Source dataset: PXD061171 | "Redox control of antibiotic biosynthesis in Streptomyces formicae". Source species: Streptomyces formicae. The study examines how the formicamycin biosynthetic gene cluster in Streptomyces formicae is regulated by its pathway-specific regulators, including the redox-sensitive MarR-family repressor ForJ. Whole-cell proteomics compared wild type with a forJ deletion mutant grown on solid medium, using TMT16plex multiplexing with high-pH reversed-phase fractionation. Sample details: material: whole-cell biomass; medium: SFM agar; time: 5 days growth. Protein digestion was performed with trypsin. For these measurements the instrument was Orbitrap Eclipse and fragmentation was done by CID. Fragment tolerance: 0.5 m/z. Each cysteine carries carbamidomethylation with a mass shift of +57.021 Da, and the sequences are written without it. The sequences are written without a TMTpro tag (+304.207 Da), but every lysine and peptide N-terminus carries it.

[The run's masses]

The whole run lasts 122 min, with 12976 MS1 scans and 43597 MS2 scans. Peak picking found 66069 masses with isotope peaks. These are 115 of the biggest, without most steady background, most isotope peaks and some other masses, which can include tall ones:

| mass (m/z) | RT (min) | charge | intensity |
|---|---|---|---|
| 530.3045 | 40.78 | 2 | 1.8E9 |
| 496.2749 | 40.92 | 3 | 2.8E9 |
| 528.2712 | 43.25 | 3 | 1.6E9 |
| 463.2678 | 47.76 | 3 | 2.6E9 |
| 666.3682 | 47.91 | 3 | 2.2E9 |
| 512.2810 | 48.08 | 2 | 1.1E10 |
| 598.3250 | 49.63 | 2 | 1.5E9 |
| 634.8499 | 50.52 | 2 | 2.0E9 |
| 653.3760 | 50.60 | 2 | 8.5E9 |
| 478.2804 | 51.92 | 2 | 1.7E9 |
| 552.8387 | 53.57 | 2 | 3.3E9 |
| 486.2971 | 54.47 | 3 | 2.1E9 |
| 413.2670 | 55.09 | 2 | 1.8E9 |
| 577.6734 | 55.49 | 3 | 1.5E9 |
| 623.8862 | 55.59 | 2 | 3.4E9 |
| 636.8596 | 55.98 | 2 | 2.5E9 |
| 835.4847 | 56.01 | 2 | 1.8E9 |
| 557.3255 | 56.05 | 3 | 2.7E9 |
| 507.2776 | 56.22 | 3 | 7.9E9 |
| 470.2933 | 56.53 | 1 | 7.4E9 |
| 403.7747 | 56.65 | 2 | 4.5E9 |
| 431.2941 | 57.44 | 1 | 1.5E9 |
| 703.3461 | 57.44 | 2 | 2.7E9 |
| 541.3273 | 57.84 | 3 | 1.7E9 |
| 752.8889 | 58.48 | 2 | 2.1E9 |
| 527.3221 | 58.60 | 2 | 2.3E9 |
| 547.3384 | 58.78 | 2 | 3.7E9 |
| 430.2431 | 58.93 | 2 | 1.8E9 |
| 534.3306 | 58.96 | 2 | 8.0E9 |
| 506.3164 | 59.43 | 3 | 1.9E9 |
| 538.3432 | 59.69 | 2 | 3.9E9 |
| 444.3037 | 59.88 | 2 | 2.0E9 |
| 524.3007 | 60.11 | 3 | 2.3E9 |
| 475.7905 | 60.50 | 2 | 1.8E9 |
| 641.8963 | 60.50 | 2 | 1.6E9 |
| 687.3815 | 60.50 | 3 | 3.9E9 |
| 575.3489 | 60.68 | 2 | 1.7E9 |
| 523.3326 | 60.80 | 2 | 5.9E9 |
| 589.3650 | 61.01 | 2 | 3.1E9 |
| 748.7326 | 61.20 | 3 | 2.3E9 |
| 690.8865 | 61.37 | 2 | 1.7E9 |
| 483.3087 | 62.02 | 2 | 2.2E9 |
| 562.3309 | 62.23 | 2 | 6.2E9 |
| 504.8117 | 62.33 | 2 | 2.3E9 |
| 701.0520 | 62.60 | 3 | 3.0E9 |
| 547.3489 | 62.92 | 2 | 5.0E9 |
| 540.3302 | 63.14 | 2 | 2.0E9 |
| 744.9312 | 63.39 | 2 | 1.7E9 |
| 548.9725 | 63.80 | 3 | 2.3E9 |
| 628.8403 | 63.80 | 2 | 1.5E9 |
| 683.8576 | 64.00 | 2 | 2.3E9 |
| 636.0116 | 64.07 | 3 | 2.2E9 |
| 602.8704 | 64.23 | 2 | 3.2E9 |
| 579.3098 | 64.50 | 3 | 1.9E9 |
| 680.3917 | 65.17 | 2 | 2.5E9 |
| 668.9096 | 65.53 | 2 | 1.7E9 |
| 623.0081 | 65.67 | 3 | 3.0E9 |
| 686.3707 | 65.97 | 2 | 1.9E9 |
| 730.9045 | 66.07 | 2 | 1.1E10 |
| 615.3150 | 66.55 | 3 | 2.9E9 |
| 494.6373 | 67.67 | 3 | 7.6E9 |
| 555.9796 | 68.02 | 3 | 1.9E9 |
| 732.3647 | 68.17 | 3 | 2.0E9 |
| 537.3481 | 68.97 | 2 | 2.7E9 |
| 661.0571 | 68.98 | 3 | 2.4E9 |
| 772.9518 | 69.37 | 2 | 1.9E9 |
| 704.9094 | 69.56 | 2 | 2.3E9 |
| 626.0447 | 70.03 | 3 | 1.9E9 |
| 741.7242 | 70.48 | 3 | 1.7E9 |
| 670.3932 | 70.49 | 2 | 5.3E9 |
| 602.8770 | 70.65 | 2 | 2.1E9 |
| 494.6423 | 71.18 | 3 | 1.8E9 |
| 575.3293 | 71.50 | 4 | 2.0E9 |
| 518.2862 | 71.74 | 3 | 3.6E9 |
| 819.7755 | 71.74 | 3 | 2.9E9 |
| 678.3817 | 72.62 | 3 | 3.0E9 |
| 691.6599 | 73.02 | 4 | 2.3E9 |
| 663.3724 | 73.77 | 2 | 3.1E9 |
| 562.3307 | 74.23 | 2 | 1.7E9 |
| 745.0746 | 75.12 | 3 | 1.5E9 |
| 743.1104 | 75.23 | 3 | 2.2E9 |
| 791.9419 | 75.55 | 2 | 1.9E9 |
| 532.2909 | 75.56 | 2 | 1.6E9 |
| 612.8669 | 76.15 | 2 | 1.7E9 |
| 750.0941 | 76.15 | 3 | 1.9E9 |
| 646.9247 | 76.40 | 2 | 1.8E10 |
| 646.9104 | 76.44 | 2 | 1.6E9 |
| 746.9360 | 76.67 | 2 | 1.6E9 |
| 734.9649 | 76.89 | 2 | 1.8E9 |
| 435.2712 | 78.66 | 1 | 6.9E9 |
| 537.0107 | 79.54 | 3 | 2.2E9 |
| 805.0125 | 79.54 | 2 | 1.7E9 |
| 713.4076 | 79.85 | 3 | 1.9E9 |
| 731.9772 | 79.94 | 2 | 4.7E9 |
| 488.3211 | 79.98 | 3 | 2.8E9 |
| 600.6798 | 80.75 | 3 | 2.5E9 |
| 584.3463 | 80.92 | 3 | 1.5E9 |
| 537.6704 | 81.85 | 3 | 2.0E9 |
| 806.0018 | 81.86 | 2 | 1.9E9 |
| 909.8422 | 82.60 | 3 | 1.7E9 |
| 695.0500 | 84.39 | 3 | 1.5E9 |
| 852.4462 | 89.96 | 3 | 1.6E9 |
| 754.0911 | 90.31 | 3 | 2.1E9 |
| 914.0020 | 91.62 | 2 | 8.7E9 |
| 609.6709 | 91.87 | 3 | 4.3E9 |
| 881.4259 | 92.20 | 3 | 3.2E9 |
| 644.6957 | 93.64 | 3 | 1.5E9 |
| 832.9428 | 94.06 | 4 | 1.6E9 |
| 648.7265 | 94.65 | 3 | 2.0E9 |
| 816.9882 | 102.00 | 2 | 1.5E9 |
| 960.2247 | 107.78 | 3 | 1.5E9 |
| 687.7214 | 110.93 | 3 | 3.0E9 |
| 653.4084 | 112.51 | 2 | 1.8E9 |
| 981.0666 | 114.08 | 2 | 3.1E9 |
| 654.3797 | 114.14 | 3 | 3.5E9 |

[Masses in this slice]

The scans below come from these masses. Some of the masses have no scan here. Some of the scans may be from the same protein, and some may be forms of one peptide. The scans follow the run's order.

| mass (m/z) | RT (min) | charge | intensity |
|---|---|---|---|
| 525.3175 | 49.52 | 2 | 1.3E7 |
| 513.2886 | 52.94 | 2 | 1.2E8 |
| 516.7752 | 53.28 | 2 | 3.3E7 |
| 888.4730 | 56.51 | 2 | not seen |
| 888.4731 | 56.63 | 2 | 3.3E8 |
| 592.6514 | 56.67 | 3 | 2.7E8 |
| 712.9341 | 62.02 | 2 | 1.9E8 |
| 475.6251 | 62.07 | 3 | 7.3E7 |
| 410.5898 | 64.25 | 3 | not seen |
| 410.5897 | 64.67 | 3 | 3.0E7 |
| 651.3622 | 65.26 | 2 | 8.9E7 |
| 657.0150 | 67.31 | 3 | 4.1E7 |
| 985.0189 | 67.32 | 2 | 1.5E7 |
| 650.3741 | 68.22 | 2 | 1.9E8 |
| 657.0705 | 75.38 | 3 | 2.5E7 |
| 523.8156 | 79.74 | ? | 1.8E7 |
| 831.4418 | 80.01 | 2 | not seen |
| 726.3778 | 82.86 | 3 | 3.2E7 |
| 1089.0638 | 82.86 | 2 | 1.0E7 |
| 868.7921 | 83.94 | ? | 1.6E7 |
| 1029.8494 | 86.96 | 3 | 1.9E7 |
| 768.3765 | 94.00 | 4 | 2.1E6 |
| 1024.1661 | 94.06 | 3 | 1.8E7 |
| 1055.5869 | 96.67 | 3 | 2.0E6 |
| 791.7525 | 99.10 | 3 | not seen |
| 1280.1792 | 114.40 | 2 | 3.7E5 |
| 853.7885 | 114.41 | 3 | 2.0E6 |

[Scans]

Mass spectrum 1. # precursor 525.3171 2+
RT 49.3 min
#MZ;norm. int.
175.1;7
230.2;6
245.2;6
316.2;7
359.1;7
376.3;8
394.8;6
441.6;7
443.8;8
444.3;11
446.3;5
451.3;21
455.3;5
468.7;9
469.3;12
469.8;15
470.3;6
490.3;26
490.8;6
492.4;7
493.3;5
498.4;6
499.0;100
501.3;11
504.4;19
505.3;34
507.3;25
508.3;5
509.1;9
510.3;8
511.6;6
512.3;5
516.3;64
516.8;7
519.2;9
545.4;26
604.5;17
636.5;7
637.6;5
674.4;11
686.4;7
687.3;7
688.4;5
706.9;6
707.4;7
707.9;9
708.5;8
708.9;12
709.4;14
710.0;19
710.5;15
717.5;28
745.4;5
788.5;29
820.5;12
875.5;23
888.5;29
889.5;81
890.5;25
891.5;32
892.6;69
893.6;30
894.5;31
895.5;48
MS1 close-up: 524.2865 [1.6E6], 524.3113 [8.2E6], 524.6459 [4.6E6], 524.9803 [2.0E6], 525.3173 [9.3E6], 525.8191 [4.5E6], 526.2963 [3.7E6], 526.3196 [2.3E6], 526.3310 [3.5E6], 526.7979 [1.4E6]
Identified fragments:
- y1, 175.1
- y2-NH3, 245.2
- y3-NH3, 316.2
- b1, 376.3
- y4, 446.3
- b2, 505.3
- precursor-H2O++, 516.3
- y5, 545.4
- b3, 604.5
- y6, 674.4
- b4, 717.5
- b5, 788.5
- b6, 875.5
Best match: AEVLASR
Match probability: 0.95
Not ruled out: none
From: Cell envelope-associated transcriptional attenuator LytR-CpsA-Psr (KY5_7627, A0A291QMJ4)

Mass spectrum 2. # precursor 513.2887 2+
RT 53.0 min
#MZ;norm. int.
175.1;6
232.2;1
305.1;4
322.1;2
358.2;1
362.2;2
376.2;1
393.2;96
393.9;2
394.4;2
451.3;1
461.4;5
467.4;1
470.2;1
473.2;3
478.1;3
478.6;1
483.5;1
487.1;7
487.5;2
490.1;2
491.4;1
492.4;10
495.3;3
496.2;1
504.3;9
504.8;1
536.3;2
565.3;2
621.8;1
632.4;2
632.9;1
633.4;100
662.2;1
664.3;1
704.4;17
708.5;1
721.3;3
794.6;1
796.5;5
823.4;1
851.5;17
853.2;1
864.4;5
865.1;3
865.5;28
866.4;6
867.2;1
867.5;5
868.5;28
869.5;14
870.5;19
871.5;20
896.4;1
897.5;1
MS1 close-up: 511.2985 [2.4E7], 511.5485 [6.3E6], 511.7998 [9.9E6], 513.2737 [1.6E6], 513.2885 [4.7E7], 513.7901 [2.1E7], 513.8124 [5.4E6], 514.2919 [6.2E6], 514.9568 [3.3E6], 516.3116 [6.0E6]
Identified fragments:
- y1, 175.1
- y2-NH3, 305.1
- b1, 362.2
- y3, 393.2
- b2, 461.4
- precursor-H2O++, 504.3
- y5, 565.3
- b4, 633.4
- b5, 704.4
- b6, 851.5
Best match: GVGDAFR
Match probability: 0.98
Not ruled out: none
From: Putative Adenosine kinase (KY5_2143c, A0A291Q602)

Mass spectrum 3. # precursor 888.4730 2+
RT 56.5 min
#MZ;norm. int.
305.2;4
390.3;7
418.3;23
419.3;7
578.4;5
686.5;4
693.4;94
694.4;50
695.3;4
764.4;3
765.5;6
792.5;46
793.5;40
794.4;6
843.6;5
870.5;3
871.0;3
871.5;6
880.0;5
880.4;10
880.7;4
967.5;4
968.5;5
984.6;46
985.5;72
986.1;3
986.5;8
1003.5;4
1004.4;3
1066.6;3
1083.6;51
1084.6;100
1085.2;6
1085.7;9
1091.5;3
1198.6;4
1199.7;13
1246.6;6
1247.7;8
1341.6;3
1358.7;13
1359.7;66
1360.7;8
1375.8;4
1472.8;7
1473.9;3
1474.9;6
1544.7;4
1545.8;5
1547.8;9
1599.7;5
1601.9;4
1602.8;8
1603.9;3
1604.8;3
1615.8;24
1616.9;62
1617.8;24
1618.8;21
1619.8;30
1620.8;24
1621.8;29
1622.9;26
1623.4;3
Identified fragments:
- a1, 390.3
- b1, 418.3
- b1 iso1, 419.3
- b2, 578.4
- y6, 686.5
- b3, 693.4
- b3 iso1, 694.4
- a4, 764.4
- b4, 792.5
- y8-NH3, 870.5
- b5-H2O, 871.5
- precursor-NH3++, 880.4
- y9-NH3, 967.5
- y9, 984.6
- b6-H2O, 985.5
- b6, 1003.5
- b6 iso1, 1004.4
- y10-NH3, 1066.6
- y10, 1083.6
- y11, 1198.6
- b9, 1246.6
- y12-NH3, 1341.6
- y12, 1358.7
- b12, 1601.9
Best match: ICDVPNSGVQVQR
Match probability: 0.99
Not ruled out: none
From: Inositol-1-phosphate synthase (KY5_4044, A0A291QBR0)

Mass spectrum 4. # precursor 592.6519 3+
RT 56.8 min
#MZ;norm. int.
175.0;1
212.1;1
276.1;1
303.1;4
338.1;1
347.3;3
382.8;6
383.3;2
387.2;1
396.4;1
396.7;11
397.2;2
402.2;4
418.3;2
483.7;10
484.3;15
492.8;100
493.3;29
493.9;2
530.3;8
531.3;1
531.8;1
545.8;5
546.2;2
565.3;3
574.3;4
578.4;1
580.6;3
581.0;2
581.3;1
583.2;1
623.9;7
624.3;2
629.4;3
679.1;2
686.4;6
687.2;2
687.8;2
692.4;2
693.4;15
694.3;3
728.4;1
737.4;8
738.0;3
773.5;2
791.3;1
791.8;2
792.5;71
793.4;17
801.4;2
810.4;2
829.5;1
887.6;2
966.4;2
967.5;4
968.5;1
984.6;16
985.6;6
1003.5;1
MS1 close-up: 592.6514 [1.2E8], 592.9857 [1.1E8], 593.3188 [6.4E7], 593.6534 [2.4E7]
The same neutral mass as scan 3, at another charge and at about the same time. The peaks in common include that scan's b1, b3, b4, y6 and y9.
Identified fragments:
- y2, 303.1
- b4++, 396.7
- y3, 402.2
- b1, 418.3
- y9-H2O++, 483.7
- y9++, 492.8
- y4, 530.3
- y4 iso1, 531.3
- b7++, 545.8
- b8-H2O++, 565.3
- b8++, 574.3
- b9++, 623.9
- y5, 629.4
- y6, 686.4
- y6 iso1, 687.2
- b3, 693.4
- b3 iso1, 694.3
- b11++, 737.4
- y7, 773.5
- b4, 792.5
- b4 iso1, 793.4
- y8, 887.6
- y9-NH3, 967.5
- y9-NH3 iso1, 968.5
- y9, 984.6
Best match: ICDVPNSGVQVQR
Match probability: 0.99
Not ruled out: none
From: Inositol-1-phosphate synthase (KY5_4044, A0A291QBR0)

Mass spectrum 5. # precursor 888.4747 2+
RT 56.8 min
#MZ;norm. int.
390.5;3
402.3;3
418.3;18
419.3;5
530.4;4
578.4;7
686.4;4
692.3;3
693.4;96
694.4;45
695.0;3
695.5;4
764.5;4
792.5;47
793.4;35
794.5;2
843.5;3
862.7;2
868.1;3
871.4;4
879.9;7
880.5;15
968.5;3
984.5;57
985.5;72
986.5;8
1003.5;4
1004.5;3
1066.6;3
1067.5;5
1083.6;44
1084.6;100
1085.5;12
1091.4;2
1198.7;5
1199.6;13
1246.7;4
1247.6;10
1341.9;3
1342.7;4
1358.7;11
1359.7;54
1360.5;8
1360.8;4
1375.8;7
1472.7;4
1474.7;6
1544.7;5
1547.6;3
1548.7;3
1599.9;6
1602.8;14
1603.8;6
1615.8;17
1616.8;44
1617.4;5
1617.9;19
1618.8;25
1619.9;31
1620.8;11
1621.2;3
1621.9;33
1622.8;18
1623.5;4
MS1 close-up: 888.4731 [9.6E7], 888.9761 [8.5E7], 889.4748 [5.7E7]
The same neutral mass as scan 4, in a different charge state and at about the same time. Shared peaks include scan 4's b1, b3, b4, y3, y4, y6 and y9.
Identified fragments:
- y3, 402.3
- b1, 418.3
- b1 iso1, 419.3
- y4, 530.4
- b2, 578.4
- y6, 686.4
- b3, 693.4
- b3 iso1, 694.4
- a4, 764.5
- b4, 792.5
- b5-H2O, 871.4
- y9, 984.5
- b6-H2O, 985.5
- b6, 1003.5
- b6 iso1, 1004.5
- y10-NH3, 1066.6
- y10, 1083.6
- y11, 1198.7
- b9, 1246.7
- y12, 1358.7
Best match: ICDVPNSGVQVQR
Match probability: 0.99
Not ruled out: none
From: Inositol-1-phosphate synthase (KY5_4044, A0A291QBR0)

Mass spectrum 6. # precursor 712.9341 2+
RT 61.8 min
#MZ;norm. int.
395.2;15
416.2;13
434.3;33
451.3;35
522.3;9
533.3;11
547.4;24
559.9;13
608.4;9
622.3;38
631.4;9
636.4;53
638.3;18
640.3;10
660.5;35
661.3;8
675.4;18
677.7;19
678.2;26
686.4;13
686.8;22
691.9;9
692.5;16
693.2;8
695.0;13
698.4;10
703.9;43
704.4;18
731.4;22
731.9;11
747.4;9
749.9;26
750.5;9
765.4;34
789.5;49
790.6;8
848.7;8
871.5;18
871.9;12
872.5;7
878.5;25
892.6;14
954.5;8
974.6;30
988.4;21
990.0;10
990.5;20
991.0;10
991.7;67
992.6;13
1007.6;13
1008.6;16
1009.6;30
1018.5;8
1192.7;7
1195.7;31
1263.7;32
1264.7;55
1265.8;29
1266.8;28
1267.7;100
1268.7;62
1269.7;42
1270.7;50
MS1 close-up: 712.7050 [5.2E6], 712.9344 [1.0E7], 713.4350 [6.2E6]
Identified fragments:
- b1, 434.3
- y1, 451.3
- b2, 547.4
- y3, 636.4
- b3, 660.5
- precursor-H2O++, 703.9
- y4-H2O, 747.4
- y4, 765.4
- b4, 789.5
- b4 iso1, 790.6
- y5, 878.5
- b6, 974.6
- y6, 991.7
- y6 iso1, 992.6
Best match: ELLEGQK
Match probability: 0.98
Not ruled out: none
From: Cold shock protein (KY5_1988c, A0A291Q671)

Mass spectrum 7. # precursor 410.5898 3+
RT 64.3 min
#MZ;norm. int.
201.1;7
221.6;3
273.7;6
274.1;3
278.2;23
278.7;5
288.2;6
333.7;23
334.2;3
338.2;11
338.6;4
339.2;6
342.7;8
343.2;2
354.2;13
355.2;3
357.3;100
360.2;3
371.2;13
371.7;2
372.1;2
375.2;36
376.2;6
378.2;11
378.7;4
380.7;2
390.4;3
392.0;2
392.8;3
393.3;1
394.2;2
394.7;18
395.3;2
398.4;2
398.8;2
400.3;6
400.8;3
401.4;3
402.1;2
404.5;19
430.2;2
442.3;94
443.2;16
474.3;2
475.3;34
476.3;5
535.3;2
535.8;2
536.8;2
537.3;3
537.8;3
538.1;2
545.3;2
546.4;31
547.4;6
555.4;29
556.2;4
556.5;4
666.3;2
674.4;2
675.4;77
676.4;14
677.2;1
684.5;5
Identified fragments:
- y4++, 221.6
- y5++, 278.2
- y6-H2O++, 333.7
- b4++, 338.2
- y7++, 378.2
- b5++, 394.7
- precursor-H2O+++, 404.5
- y4, 442.3
- y4 iso1, 443.2
- b2, 475.3
- b2 iso1, 476.3
- b3, 546.4
- b3 iso1, 547.4
- y5, 555.4
- b4, 675.4
- b4 iso1, 676.4
- y6, 684.5
Best match: LGAELPRAV
Match probability: 0.99
Not ruled out: none
From: glycogen phosphorylase (KY5_5584, A0A291QG66)

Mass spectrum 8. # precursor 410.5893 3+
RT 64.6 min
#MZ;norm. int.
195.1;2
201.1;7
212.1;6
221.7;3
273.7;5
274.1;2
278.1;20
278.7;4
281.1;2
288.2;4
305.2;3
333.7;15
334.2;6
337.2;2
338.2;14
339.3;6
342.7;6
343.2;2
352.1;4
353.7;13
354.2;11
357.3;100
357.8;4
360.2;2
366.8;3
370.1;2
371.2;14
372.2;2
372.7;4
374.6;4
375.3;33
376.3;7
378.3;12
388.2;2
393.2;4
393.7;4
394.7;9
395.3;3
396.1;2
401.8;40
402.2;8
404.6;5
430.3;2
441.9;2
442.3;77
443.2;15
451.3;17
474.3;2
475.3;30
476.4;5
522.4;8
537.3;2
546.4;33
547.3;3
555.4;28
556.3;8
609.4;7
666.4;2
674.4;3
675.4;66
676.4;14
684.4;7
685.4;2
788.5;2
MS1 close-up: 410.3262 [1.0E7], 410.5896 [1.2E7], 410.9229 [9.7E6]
The same precursor as scan 7 and at about the same time. Recurring here: scan 7's b4++, b5++, y4, y4++, y5, y5++, y6 and y7++.
Identified fragments:
- y4++, 221.7
- y5++, 278.1
- y6-H2O++, 333.7
- b4++, 338.2
- y7++, 378.3
- b5++, 394.7
- y4, 442.3
- y4 iso1, 443.2
- b2, 475.3
- b2 iso1, 476.4
- b3, 546.4
- b3 iso1, 547.3
- y5, 555.4
- y5 iso1, 556.3
- b4, 675.4
- b4 iso1, 676.4
- y6, 684.4
- y6 iso1, 685.4
- b5, 788.5
Best match: LGAELPRAV
Match probability: 0.98
Not ruled out: none
From: glycogen phosphorylase (KY5_5584, A0A291QG66)

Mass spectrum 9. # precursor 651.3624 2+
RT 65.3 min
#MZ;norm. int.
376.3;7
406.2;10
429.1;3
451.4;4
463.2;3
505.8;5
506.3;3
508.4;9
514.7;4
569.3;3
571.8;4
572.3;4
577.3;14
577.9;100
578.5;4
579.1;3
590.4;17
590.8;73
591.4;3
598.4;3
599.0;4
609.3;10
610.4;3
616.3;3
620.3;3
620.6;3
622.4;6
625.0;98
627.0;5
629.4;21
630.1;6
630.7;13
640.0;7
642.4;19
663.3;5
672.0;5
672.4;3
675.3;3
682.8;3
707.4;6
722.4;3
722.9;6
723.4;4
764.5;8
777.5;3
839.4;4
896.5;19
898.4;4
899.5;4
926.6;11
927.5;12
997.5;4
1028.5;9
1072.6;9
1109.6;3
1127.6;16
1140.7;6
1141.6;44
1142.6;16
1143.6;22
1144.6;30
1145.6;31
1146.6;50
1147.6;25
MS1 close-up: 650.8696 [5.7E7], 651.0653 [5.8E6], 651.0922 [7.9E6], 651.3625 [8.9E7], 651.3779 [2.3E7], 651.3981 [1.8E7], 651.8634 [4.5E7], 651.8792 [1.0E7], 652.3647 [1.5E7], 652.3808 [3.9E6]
Identified fragments:
- b1, 406.2
- y5-H2O, 577.3
- precursor-H2O++, 642.4
- b4, 707.4
- b5, 764.5
- y7, 839.4
- y8, 896.5
- b6, 927.5
- b7, 1028.5
- b8-H2O, 1109.6
- b8, 1127.6
Best match: TGPFGYTVR
Match probability: 0.90
Not ruled out: none
From: glycogen phosphorylase (KY5_5584, A0A291QG66)

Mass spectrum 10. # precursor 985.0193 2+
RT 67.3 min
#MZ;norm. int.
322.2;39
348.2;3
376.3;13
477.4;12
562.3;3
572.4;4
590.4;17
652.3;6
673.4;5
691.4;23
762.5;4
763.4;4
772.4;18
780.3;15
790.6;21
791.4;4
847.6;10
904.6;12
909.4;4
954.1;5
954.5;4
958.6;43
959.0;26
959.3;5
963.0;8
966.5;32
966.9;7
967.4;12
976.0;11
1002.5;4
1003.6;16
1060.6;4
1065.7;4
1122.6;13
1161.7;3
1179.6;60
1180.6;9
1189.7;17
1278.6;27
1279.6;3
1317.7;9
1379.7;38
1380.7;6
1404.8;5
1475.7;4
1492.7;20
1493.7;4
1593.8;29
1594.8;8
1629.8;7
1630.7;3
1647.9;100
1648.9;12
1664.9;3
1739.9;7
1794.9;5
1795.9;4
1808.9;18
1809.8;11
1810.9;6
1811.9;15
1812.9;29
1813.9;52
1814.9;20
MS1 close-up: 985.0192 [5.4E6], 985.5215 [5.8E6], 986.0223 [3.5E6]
Identified fragments:
- y2, 322.2
- a1, 348.2
- b1, 376.3
- b2, 477.4
- b3-H2O, 572.4
- b3, 590.4
- y6, 652.3
- b4-H2O, 673.4
- b4, 691.4
- b5-H2O, 772.4
- y7, 780.3
- b5, 790.6
- b5 iso1, 791.4
- b6, 847.6
- b7, 904.6
- y8, 909.4
- y9, 966.5
- precursor-H2O++, 976.0
- b8, 1003.6
- b9, 1060.6
- y10, 1065.7
- y11, 1122.6
- a10, 1161.7
- y12, 1179.6
- y12 iso1, 1180.6
- b10, 1189.7
- y13, 1278.6
- y13 iso1, 1279.6
- b11, 1317.7
- y14, 1379.7
- y14 iso1, 1380.7
- b12, 1404.8
- y15, 1492.7
- y15 iso1, 1493.7
- y16, 1593.8
- y16 iso1, 1594.8
- b15-H2O, 1629.8
- b15-H2O iso1, 1630.7
- b15, 1647.9
- b15 iso1, 1648.9
- b16, 1794.9
- b16 iso1, 1795.9
Best match: ATLTVGGVGEQSAGDFR
Match probability: 0.99
Not ruled out: none
From: Aldehyde dehydrogenase (KY5_6966c, A0A291QKI1)

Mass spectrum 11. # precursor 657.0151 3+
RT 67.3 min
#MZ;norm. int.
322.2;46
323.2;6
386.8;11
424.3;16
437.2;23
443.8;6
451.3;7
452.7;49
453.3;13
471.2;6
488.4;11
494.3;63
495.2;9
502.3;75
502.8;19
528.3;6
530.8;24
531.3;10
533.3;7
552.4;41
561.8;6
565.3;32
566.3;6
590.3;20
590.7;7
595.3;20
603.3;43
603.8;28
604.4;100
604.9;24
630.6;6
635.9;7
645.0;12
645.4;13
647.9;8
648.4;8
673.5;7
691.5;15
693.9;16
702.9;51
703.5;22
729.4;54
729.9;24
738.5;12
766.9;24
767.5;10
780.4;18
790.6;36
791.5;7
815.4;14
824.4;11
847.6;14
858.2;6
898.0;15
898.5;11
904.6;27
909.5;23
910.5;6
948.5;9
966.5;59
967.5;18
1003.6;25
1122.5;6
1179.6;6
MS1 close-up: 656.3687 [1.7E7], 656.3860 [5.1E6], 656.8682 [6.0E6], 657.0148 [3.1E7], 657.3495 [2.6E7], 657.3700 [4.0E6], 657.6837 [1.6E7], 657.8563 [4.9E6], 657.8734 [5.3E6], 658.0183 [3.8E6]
The same neutral mass as scan 10, in a different charge state and at about the same time. The peaks in common include scan 10's b7, b8, y2, y7, y8, y9, y11 and y12.
Identified fragments:
- y2, 322.2
- y3, 437.2
- y4, 494.3
- y4 iso1, 495.2
- b8++, 502.3
- b9++, 530.8
- y10++, 533.3
- y11++, 561.8
- y5, 565.3
- y5 iso1, 566.3
- y12++ or b3, 590.3
- b10++, 595.3
- b4-H2O, 673.5
- b4, 691.5
- b12-H2O++, 693.9
- b12++, 702.9
- b13-H2O++, 729.4
- b14++, 766.9
- y7, 780.4
- b5, 790.6
- b5 iso1, 791.5
- b15-H2O++, 815.4
- b15++, 824.4
- b6, 847.6
- b16++, 898.0
- b7, 904.6
- y8, 909.5
- y8 iso1, 910.5
- y9-H2O, 948.5
- y9, 966.5
- y9 iso1, 967.5
- b8, 1003.6
- y11, 1122.5
- y12, 1179.6
Best match: ATLTVGGVGEQSAGDFR
Match probability: 0.99
Not ruled out: none
From: Aldehyde dehydrogenase (KY5_6966c, A0A291QKI1)

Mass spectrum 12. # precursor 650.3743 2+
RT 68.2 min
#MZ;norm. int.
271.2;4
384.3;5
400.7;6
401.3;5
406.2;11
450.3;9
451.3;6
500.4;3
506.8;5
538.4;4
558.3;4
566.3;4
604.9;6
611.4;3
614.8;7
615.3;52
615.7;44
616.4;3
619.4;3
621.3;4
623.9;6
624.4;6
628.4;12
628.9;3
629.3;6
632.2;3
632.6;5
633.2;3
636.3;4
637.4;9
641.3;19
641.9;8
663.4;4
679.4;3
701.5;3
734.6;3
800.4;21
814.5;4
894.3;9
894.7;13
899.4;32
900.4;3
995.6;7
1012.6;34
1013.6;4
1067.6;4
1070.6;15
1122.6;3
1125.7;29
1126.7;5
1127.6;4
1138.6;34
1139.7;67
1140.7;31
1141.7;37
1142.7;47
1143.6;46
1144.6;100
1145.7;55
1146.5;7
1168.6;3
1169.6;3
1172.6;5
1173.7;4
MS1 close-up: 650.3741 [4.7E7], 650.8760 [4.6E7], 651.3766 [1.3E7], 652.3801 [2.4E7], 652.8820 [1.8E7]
Identified fragments:
- y2-NH3, 271.2
- y3-NH3, 384.3
- y3, 401.3
- b1, 406.2
- y4, 500.4
- a2, 538.4
- b2, 566.3
- b3-H2O, 619.4
- b3, 637.4
- precursor-H2O++, 641.3
- y5, 663.4
- y6, 734.6
- b4, 800.4
- y7, 894.7
- b5, 899.4
- b5 iso1, 900.4
- b6, 1012.6
- b6 iso1, 1013.6
- b7, 1125.7
- b7 iso1, 1126.7
Best match: TCAYVILR
Match probability: 0.99
Not ruled out: none
From: 2,3-dihydroxybenzoate-AMP ligase (KY5_3430, A0A291QA61)

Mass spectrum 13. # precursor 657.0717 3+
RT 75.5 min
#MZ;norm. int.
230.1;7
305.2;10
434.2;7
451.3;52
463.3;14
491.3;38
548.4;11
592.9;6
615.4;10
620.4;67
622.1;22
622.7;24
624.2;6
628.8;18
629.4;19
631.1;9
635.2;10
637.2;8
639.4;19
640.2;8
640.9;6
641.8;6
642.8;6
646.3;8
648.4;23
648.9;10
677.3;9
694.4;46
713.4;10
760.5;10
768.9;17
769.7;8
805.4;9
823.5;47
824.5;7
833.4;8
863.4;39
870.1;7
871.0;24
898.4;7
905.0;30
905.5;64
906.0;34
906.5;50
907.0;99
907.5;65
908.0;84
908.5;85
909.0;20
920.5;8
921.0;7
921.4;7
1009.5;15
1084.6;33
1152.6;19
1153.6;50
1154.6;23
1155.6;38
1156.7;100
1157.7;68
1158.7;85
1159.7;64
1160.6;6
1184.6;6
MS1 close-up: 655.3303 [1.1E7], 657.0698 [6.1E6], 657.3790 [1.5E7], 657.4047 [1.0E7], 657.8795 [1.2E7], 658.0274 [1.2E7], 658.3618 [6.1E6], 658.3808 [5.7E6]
Identified fragments: no assignments
Best match: no reliable match

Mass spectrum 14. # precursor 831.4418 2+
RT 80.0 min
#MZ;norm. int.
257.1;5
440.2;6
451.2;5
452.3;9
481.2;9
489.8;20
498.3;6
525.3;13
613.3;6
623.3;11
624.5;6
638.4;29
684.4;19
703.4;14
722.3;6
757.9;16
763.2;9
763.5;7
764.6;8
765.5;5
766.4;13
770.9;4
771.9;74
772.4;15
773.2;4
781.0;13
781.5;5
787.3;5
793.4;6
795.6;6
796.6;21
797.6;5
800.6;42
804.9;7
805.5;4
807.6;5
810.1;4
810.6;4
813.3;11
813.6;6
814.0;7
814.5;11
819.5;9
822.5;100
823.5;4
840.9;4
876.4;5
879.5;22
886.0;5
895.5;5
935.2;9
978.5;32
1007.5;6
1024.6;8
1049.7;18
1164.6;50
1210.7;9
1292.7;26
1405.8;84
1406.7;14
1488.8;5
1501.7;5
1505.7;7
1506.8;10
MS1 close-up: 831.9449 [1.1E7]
Identified fragments:
- y2, 257.1
- b1, 452.3
- y4-NH3, 481.2
- y4, 498.3
- y5, 613.3
- b3, 638.4
- y6, 684.4
- b4, 766.4
- b11++, 771.9
- precursor-H2O++, 822.5
- b5, 879.5
- b6, 978.5
- y9-NH3, 1007.5
- y9, 1024.6
- b7, 1049.7
- b8, 1164.6
- y11, 1210.7
- b9, 1292.7
- b10, 1405.8
- b10 iso1, 1406.7
Best match: FADQLVADQLHT
Match probability: 0.99
Not ruled out: none
From: Putative Adenosine kinase (KY5_2143c, A0A291Q602)

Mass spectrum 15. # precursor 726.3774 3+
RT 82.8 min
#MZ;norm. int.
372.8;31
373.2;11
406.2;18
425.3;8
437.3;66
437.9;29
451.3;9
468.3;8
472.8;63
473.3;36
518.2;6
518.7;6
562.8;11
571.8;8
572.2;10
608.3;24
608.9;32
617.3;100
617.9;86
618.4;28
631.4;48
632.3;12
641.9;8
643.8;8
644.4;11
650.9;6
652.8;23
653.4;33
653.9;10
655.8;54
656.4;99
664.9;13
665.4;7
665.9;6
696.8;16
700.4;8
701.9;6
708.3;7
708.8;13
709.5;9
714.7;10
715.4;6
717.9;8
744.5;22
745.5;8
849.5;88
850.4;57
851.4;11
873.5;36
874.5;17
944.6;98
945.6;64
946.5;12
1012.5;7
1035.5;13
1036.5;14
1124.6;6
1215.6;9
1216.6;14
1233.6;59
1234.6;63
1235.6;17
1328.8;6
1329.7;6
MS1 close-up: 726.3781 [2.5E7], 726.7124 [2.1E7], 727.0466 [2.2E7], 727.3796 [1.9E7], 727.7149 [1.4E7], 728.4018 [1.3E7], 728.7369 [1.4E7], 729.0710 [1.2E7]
Identified fragments:
- b1, 406.2
- y7++, 425.3
- y8++, 518.2
- b9-H2O++, 562.8
- b9++, 572.2
- y10-H2O++, 608.3
- y10++, 617.3
- b4, 631.4
- b4 iso1, 632.3
- y11-H2O++, 643.8
- y11++, 652.8
- b10-H2O++, 655.8
- b10++, 664.9
- y12-H2O++, 708.3
- b5, 744.5
- b5 iso1, 745.5
- y7, 849.5
- y7 iso1, 850.4
- b6, 873.5
- b6 iso1, 874.5
- b7, 944.6
- b7 iso1, 945.6
- y8, 1035.5
- b9-H2O, 1124.6
- y10-NH3, 1216.6
- y10, 1233.6
- b10, 1328.8
- b10 iso1, 1329.7
Best match: TPGAIEAPTWPEEFATR
Match probability: 0.90
Not ruled out: none
From: 2,3-dihydroxybenzoate-AMP ligase (KY5_3430, A0A291QA61)

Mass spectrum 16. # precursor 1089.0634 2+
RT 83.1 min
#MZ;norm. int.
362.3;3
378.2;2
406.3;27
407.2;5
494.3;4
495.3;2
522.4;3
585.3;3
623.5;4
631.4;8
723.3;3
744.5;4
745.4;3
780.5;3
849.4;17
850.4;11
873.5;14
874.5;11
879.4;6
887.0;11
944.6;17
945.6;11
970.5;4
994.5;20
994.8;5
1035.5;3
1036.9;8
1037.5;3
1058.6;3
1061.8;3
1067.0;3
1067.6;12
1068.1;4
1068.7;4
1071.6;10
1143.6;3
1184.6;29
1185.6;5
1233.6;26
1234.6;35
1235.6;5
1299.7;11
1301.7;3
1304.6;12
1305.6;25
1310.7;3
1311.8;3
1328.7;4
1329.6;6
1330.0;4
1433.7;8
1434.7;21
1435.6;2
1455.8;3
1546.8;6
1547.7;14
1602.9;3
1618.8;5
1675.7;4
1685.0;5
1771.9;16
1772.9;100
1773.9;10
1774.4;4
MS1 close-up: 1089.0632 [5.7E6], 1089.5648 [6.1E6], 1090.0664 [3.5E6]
Same neutral mass as scan 15, in a different charge state and at about the same time. Shared peaks include scan 15's b4, b5, b6, b7, b10, y7, y8 and y10.
Identified fragments:
- a1, 378.2
- b1, 406.3
- b1 iso1, 407.2
- y4, 494.3
- y5, 623.5
- b4, 631.4
- b5, 744.5
- b5 iso1, 745.4
- y7, 849.4
- y7 iso1, 850.4
- b6, 873.5
- b7, 944.6
- b7 iso1, 945.6
- y8, 1035.5
- y10, 1233.6
- y11, 1304.6
- b10-H2O, 1310.7
- b10, 1328.7
- y12, 1433.7
- y13, 1546.8
- y16, 1771.9
Best match: TPGAIEAPTWPEEFATR
Match probability: 0.99
Not ruled out: none
From: 2,3-dihydroxybenzoate-AMP ligase (KY5_3430, A0A291QA61)

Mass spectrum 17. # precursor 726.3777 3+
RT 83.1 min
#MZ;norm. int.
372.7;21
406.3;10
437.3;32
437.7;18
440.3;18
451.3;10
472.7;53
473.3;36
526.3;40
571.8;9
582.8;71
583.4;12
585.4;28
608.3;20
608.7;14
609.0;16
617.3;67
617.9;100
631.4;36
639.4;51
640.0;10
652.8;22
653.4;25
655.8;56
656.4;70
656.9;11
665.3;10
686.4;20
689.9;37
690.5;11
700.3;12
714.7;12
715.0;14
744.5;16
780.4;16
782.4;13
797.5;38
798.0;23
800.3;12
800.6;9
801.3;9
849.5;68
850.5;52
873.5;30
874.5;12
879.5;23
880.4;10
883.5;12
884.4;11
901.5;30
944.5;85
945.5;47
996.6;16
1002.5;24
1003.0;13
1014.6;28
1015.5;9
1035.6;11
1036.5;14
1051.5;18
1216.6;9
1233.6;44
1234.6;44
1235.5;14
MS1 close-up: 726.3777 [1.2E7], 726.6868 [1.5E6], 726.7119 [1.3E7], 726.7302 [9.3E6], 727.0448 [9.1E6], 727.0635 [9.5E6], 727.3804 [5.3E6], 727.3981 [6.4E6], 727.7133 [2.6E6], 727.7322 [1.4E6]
Same precursor as scan 15 and at about the same time. Shared peaks include scan 15's b6, b7, b9++, y7, y8, y10, y10++ and y11++.
Identified fragments:
- b1, 406.3
- b9++, 571.8
- y10++, 617.3
- b4, 631.4
- y11++, 652.8
- b10-H2O++, 655.8
- b5, 744.5
- y7, 849.5
- b6, 873.5
- b6 iso1, 874.5
- b7, 944.5
- b7 iso1, 945.5
- b16++, 1002.5
- y8, 1035.6
- y10-NH3, 1216.6
- y10, 1233.6
Best match: TPGAIEAPTWPEEFATR
Match probability: 0.90
Not ruled out: none
From: 2,3-dihydroxybenzoate-AMP ligase (KY5_3430, A0A291QA61)

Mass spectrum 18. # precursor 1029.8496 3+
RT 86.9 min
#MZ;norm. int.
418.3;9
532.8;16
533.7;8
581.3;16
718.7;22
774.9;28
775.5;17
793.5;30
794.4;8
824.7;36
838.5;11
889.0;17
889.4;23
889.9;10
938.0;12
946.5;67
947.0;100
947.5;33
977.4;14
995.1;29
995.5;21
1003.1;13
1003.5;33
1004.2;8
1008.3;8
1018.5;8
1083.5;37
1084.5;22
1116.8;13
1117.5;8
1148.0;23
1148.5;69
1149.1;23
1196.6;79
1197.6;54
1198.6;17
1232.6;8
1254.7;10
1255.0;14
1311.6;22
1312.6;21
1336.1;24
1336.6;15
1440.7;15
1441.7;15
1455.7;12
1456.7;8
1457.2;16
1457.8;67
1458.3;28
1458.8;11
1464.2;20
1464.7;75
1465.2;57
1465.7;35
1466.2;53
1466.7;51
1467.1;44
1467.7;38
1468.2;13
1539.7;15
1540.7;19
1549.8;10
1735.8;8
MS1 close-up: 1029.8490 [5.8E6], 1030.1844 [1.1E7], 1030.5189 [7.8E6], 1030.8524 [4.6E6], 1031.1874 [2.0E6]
Identified fragments:
- b1, 418.3
- b6++, 532.8
- b2, 581.3
- b9++, 718.7
- b10++, 774.9
- b4, 793.5
- b4 iso1, 794.4
- b11++, 824.7
- y7, 838.5
- b12++, 889.4
- b13++, 947.0
- b14++, 1003.1
- y10, 1083.5
- y10 iso1, 1084.5
- b17-H2O++, 1116.8
- y20++, 1148.5
- y11, 1196.6
- y11 iso1, 1197.6
- b8-NH3, 1232.6
- y12, 1311.6
- y12 iso1, 1312.6
- y23++, 1336.1
- y13, 1440.7
- y13 iso1, 1441.7
- b23++, 1457.2
- y14, 1539.7
Best match: IYPDRDGQWIVEDLGSTNGTYLDR
Match probability: 0.99
Not ruled out: none
From: FHA domain-containing protein (KY5_4102c, A0A291QBE0)

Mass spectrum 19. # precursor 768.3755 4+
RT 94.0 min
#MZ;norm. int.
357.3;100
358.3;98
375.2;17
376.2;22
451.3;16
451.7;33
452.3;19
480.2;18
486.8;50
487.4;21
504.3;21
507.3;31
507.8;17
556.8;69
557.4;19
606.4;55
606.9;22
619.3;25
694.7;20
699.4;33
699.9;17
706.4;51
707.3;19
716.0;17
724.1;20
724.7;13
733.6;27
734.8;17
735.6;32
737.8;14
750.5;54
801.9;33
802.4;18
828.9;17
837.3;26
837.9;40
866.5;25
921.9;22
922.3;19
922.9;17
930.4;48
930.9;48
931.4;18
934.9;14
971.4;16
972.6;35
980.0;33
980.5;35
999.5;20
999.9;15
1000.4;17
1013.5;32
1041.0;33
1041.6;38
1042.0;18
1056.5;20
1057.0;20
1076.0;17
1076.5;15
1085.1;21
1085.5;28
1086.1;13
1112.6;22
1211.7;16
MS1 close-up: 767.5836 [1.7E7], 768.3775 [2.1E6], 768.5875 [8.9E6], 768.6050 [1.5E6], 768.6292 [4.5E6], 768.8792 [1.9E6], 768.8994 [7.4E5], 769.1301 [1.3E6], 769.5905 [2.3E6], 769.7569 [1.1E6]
Identified fragments:
- y9++, 451.7
- y10++, 480.2
- y5, 504.3
- y6, 619.3
- y7, 706.4
- y7 iso1, 707.3
- y14++, 737.8
- y15++, 801.9
- y16++, 837.9
- b5, 866.5
- y17++, 930.4
- b13++, 934.9
- y18++, 980.0
- b14++, 999.5
- b6, 1013.5
- b15++ or y11-NH3, 1056.5
- b16++, 1085.5
- b7, 1112.6
- b8, 1211.7
Best match: EFDLGFVVWAEDRENGPVSDGGSQR
Match probability: 0.99
Not ruled out: none
From: Nucleic acid/nucleotide deaminase of polymorphic system toxin (KY5_3319c, A0A291QA14)

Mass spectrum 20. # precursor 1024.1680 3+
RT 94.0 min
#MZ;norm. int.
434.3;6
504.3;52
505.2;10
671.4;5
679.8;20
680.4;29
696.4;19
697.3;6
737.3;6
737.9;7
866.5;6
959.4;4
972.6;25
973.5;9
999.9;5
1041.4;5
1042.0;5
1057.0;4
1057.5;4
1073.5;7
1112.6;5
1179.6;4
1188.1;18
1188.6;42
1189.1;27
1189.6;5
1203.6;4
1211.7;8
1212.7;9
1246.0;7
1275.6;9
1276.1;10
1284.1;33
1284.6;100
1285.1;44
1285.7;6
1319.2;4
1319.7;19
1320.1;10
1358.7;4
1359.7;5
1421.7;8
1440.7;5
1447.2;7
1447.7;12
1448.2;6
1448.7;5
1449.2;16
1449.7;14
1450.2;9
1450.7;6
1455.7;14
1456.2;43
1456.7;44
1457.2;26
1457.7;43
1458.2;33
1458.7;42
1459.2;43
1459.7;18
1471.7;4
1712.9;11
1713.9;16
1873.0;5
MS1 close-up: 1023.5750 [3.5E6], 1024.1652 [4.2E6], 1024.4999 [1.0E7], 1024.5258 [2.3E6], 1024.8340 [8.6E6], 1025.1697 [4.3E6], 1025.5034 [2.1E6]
Same neutral mass as scan 19, in a different charge state and at about the same time. Recurring here: scan 19's b5, b7, b8 and y5.
Identified fragments:
- b1, 434.3
- y5, 504.3
- y5 iso1, 505.2
- y13++, 679.8
- b3, 696.4
- b3 iso1, 697.3
- y14++, 737.3
- b5, 866.5
- y10, 959.4
- y11, 1073.5
- b7, 1112.6
- y22++, 1188.6
- b8, 1211.7
- y23++, 1246.0
- b20-NH3++ or b20-H2O++, 1275.6
- b20++, 1284.6
- y24++, 1319.2
- y13, 1358.7
- y13 iso1, 1359.7
- b24++, 1449.2
- y14-H2O, 1455.7
- b12, 1712.9
Best match: EFDLGFVVWAEDRENGPVSDGGSQR
Match probability: 0.99
Not ruled out: none
From: Nucleic acid/nucleotide deaminase of polymorphic system toxin (KY5_3319c, A0A291QA14)

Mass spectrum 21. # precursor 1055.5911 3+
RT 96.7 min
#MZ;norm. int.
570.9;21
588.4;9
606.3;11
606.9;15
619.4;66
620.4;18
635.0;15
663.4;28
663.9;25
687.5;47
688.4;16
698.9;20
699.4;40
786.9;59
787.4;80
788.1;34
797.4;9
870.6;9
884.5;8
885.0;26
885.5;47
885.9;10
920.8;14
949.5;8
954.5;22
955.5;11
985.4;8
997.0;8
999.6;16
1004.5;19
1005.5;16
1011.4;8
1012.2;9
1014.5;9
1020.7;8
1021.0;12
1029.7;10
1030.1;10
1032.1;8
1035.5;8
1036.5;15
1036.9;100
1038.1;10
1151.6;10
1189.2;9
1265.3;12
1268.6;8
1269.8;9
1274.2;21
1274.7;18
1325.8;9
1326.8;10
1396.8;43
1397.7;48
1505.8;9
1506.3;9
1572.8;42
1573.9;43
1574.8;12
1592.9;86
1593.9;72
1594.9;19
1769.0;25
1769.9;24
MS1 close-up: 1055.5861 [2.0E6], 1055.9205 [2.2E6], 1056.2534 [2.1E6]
Identified fragments:
- b3, 588.4
- y5, 619.4
- y5 iso1, 620.4
- b4, 687.5
- b4 iso1, 688.4
- y14++, 786.9
- y16++, 885.0
- y17++, 920.8
- y9, 1004.5
- b19++, 1032.1
- b11, 1268.6
- b24++, 1274.2
- b12, 1325.8
- b13, 1396.8
- y14, 1572.8
- y14 iso1, 1573.9
- b15, 1592.9
- b15 iso1, 1593.9
- y16, 1769.0
- y16 iso1, 1769.9
Best match: IVAVPVEAGAGGAPVPPQFVNTGLPEFAR
Match probability: 0.90
Not ruled out: none
From: Nucleic acid/nucleotide deaminase of polymorphic system toxin (KY5_3319c, A0A291QA14)

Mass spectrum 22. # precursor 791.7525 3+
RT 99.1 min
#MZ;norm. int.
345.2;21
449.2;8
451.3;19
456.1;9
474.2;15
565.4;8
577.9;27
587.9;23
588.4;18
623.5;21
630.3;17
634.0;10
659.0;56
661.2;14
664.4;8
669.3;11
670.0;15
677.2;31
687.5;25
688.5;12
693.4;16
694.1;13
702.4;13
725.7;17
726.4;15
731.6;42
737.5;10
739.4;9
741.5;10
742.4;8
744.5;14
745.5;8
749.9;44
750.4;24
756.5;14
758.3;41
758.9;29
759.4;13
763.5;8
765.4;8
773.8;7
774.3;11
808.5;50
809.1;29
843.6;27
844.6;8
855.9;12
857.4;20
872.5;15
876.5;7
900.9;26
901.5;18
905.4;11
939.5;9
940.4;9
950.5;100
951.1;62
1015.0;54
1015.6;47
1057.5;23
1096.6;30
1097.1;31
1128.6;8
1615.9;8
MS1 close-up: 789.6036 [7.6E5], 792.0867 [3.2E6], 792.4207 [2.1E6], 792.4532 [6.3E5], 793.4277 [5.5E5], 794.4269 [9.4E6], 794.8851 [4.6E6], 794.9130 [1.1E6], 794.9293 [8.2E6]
Identified fragments:
- y2, 345.2
- y3-H2O, 456.1
- y3, 474.2
- b9++, 587.9
- b3, 588.4
- b10++, 623.5
- y5, 630.3
- b11++, 659.0
- b4, 687.5
- b4 iso1, 688.5
- b12-H2O++, 693.4
- b12++, 702.4
- b5, 744.5
- b5 iso1, 745.5
- b13-H2O++, 749.9
- y6, 758.3
- b13++, 758.9
- b14++, 808.5
- b6, 843.6
- b6 iso1, 844.6
- y7, 857.4
- b15++, 872.5
- b16++, 900.9
- b17++, 950.5
- b18++, 1015.0
- y9, 1057.5
- b19++, 1096.6
- y10, 1128.6
- b14, 1615.9
Best match: VAIVGVGNCAASLVQGVEYY
Match probability: 0.99
Not ruled out: none
From: Inositol-1-phosphate synthase (KY5_4044, A0A291QBR0)

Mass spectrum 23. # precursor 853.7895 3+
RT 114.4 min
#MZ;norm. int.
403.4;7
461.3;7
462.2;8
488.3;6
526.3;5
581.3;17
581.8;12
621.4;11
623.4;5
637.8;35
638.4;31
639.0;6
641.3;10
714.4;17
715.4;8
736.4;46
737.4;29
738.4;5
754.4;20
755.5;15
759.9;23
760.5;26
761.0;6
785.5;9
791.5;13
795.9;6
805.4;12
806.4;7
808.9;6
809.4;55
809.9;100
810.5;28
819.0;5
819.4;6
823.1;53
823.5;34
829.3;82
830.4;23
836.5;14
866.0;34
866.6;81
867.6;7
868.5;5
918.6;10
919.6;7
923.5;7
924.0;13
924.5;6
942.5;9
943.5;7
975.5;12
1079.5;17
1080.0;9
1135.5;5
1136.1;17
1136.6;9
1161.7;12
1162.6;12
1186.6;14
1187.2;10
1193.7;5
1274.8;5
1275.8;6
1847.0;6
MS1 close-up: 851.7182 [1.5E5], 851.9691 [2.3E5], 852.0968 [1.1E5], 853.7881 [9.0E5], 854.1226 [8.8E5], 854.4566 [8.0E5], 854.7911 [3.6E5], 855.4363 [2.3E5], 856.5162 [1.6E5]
Identified fragments:
- y4, 403.4
- b8++, 488.3
- b9++, 581.3
- b10++, 637.8
- y7, 714.4
- y7 iso1, 715.4
- b12++, 759.9
- b6, 805.4
- b6 iso1, 806.4
- b13++, 809.4
- y8, 829.3
- y8 iso1, 830.4
- b14++, 866.0
- b7, 918.6
- b7 iso1, 919.6
- b15++, 923.5
- y9, 942.5
- y9 iso1, 943.5
- b8, 975.5
- b18++, 1079.5
- b19++, 1136.1
- b9, 1161.7
- b10, 1274.8
Best match: GAATAELGWIDEVLDPDVLTIG
Match probability: 0.90
Not ruled out: none
From: glycogen phosphorylase (KY5_5584, A0A291QG66)

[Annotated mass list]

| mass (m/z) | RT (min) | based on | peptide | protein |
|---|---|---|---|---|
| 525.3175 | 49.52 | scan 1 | AEVLASR | Cell envelope-associated transcriptional attenuator LytR-CpsA-Psr (A0A291QMJ4) |
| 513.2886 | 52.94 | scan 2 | GVGDAFR | Putative Adenosine kinase (A0A291Q602) |
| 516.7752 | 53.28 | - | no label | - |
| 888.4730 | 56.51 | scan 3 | ICDVPNSGVQVQR | Inositol-1-phosphate synthase (A0A291QBR0) |
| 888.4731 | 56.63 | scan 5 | ICDVPNSGVQVQR | Inositol-1-phosphate synthase (A0A291QBR0) |
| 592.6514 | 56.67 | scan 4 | ICDVPNSGVQVQR | Inositol-1-phosphate synthase (A0A291QBR0) |
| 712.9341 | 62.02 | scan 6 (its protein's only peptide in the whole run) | ELLEGQK | Cold shock protein (A0A291Q671) (rests on one peptide) |
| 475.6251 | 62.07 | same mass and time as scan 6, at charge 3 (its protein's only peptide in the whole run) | ELLEGQK | Cold shock protein (A0A291Q671) (rests on one peptide) |
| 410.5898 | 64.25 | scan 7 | LGAELPRAV | glycogen phosphorylase (A0A291QG66) |
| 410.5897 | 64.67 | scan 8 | LGAELPRAV | glycogen phosphorylase (A0A291QG66) |
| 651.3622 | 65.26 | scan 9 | TGPFGYTVR | glycogen phosphorylase (A0A291QG66) |
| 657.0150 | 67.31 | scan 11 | ATLTVGGVGEQSAGDFR | Aldehyde dehydrogenase (A0A291QKI1) |
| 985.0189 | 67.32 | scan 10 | ATLTVGGVGEQSAGDFR | Aldehyde dehydrogenase (A0A291QKI1) |
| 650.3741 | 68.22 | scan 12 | TCAYVILR | 2,3-dihydroxybenzoate-AMP ligase (A0A291QA61) |
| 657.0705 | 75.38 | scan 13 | no label | - |
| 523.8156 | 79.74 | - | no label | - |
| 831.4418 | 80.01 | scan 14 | FADQLVADQLHT | Putative Adenosine kinase (A0A291Q602) |
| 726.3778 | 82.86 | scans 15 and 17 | TPGAIEAPTWPEEFATR | 2,3-dihydroxybenzoate-AMP ligase (A0A291QA61) |
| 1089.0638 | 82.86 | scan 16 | TPGAIEAPTWPEEFATR | 2,3-dihydroxybenzoate-AMP ligase (A0A291QA61) |
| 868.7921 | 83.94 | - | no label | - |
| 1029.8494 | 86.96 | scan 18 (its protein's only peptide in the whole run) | IYPDRDGQWIVEDLGSTNGTYLDR | FHA domain-containing protein (A0A291QBE0) (rests on one peptide) |
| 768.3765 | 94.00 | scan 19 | EFDLGFVVWAEDRENGPVSDGGSQR | Nucleic acid/nucleotide deaminase of polymorphic system toxin (A0A291QA14) |
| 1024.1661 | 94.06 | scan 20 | EFDLGFVVWAEDRENGPVSDGGSQR | Nucleic acid/nucleotide deaminase of polymorphic system toxin (A0A291QA14) |
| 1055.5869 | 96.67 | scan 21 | IVAVPVEAGAGGAPVPPQFVNTGLPEFAR | Nucleic acid/nucleotide deaminase of polymorphic system toxin (A0A291QA14) |
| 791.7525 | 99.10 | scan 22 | VAIVGVGNCAASLVQGVEYY | Inositol-1-phosphate synthase (A0A291QBR0) |
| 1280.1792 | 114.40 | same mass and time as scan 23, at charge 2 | GAATAELGWIDEVLDPDVLTIG | glycogen phosphorylase (A0A291QG66) |
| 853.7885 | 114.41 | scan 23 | GAATAELGWIDEVLDPDVLTIG | glycogen phosphorylase (A0A291QG66) |

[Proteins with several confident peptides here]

- Scans 2 and 14: 2 peptides of Putative Adenosine kinase (KY5_2143c, A0A291Q602). These scans cover residues 21-32 and 254-260 of its 324 residues.
- Scans 3, 4, 5 and 22: 2 peptides of Inositol-1-phosphate synthase (KY5_4044, A0A291QBR0). These scans cover residues 6-25 and 81-93 of its 360 residues.
- Scans 7, 8, 9 and 23: 3 peptides of glycogen phosphorylase (KY5_5584, A0A291QG66). These scans cover residues 109-117, 503-524 and 845-853 of its 886 residues.
- Scans 12, 15, 16 and 17: 2 peptides of 2,3-dihydroxybenzoate-AMP ligase (KY5_3430, A0A291QA61). These scans cover residues 12-28 and 489-496 of its 553 residues.
- Scans 19, 20 and 21: 2 peptides of Nucleic acid/nucleotide deaminase of polymorphic system toxin (KY5_3319c, A0A291QA14). These scans cover residues 31-55 and 855-883 of its 941 residues.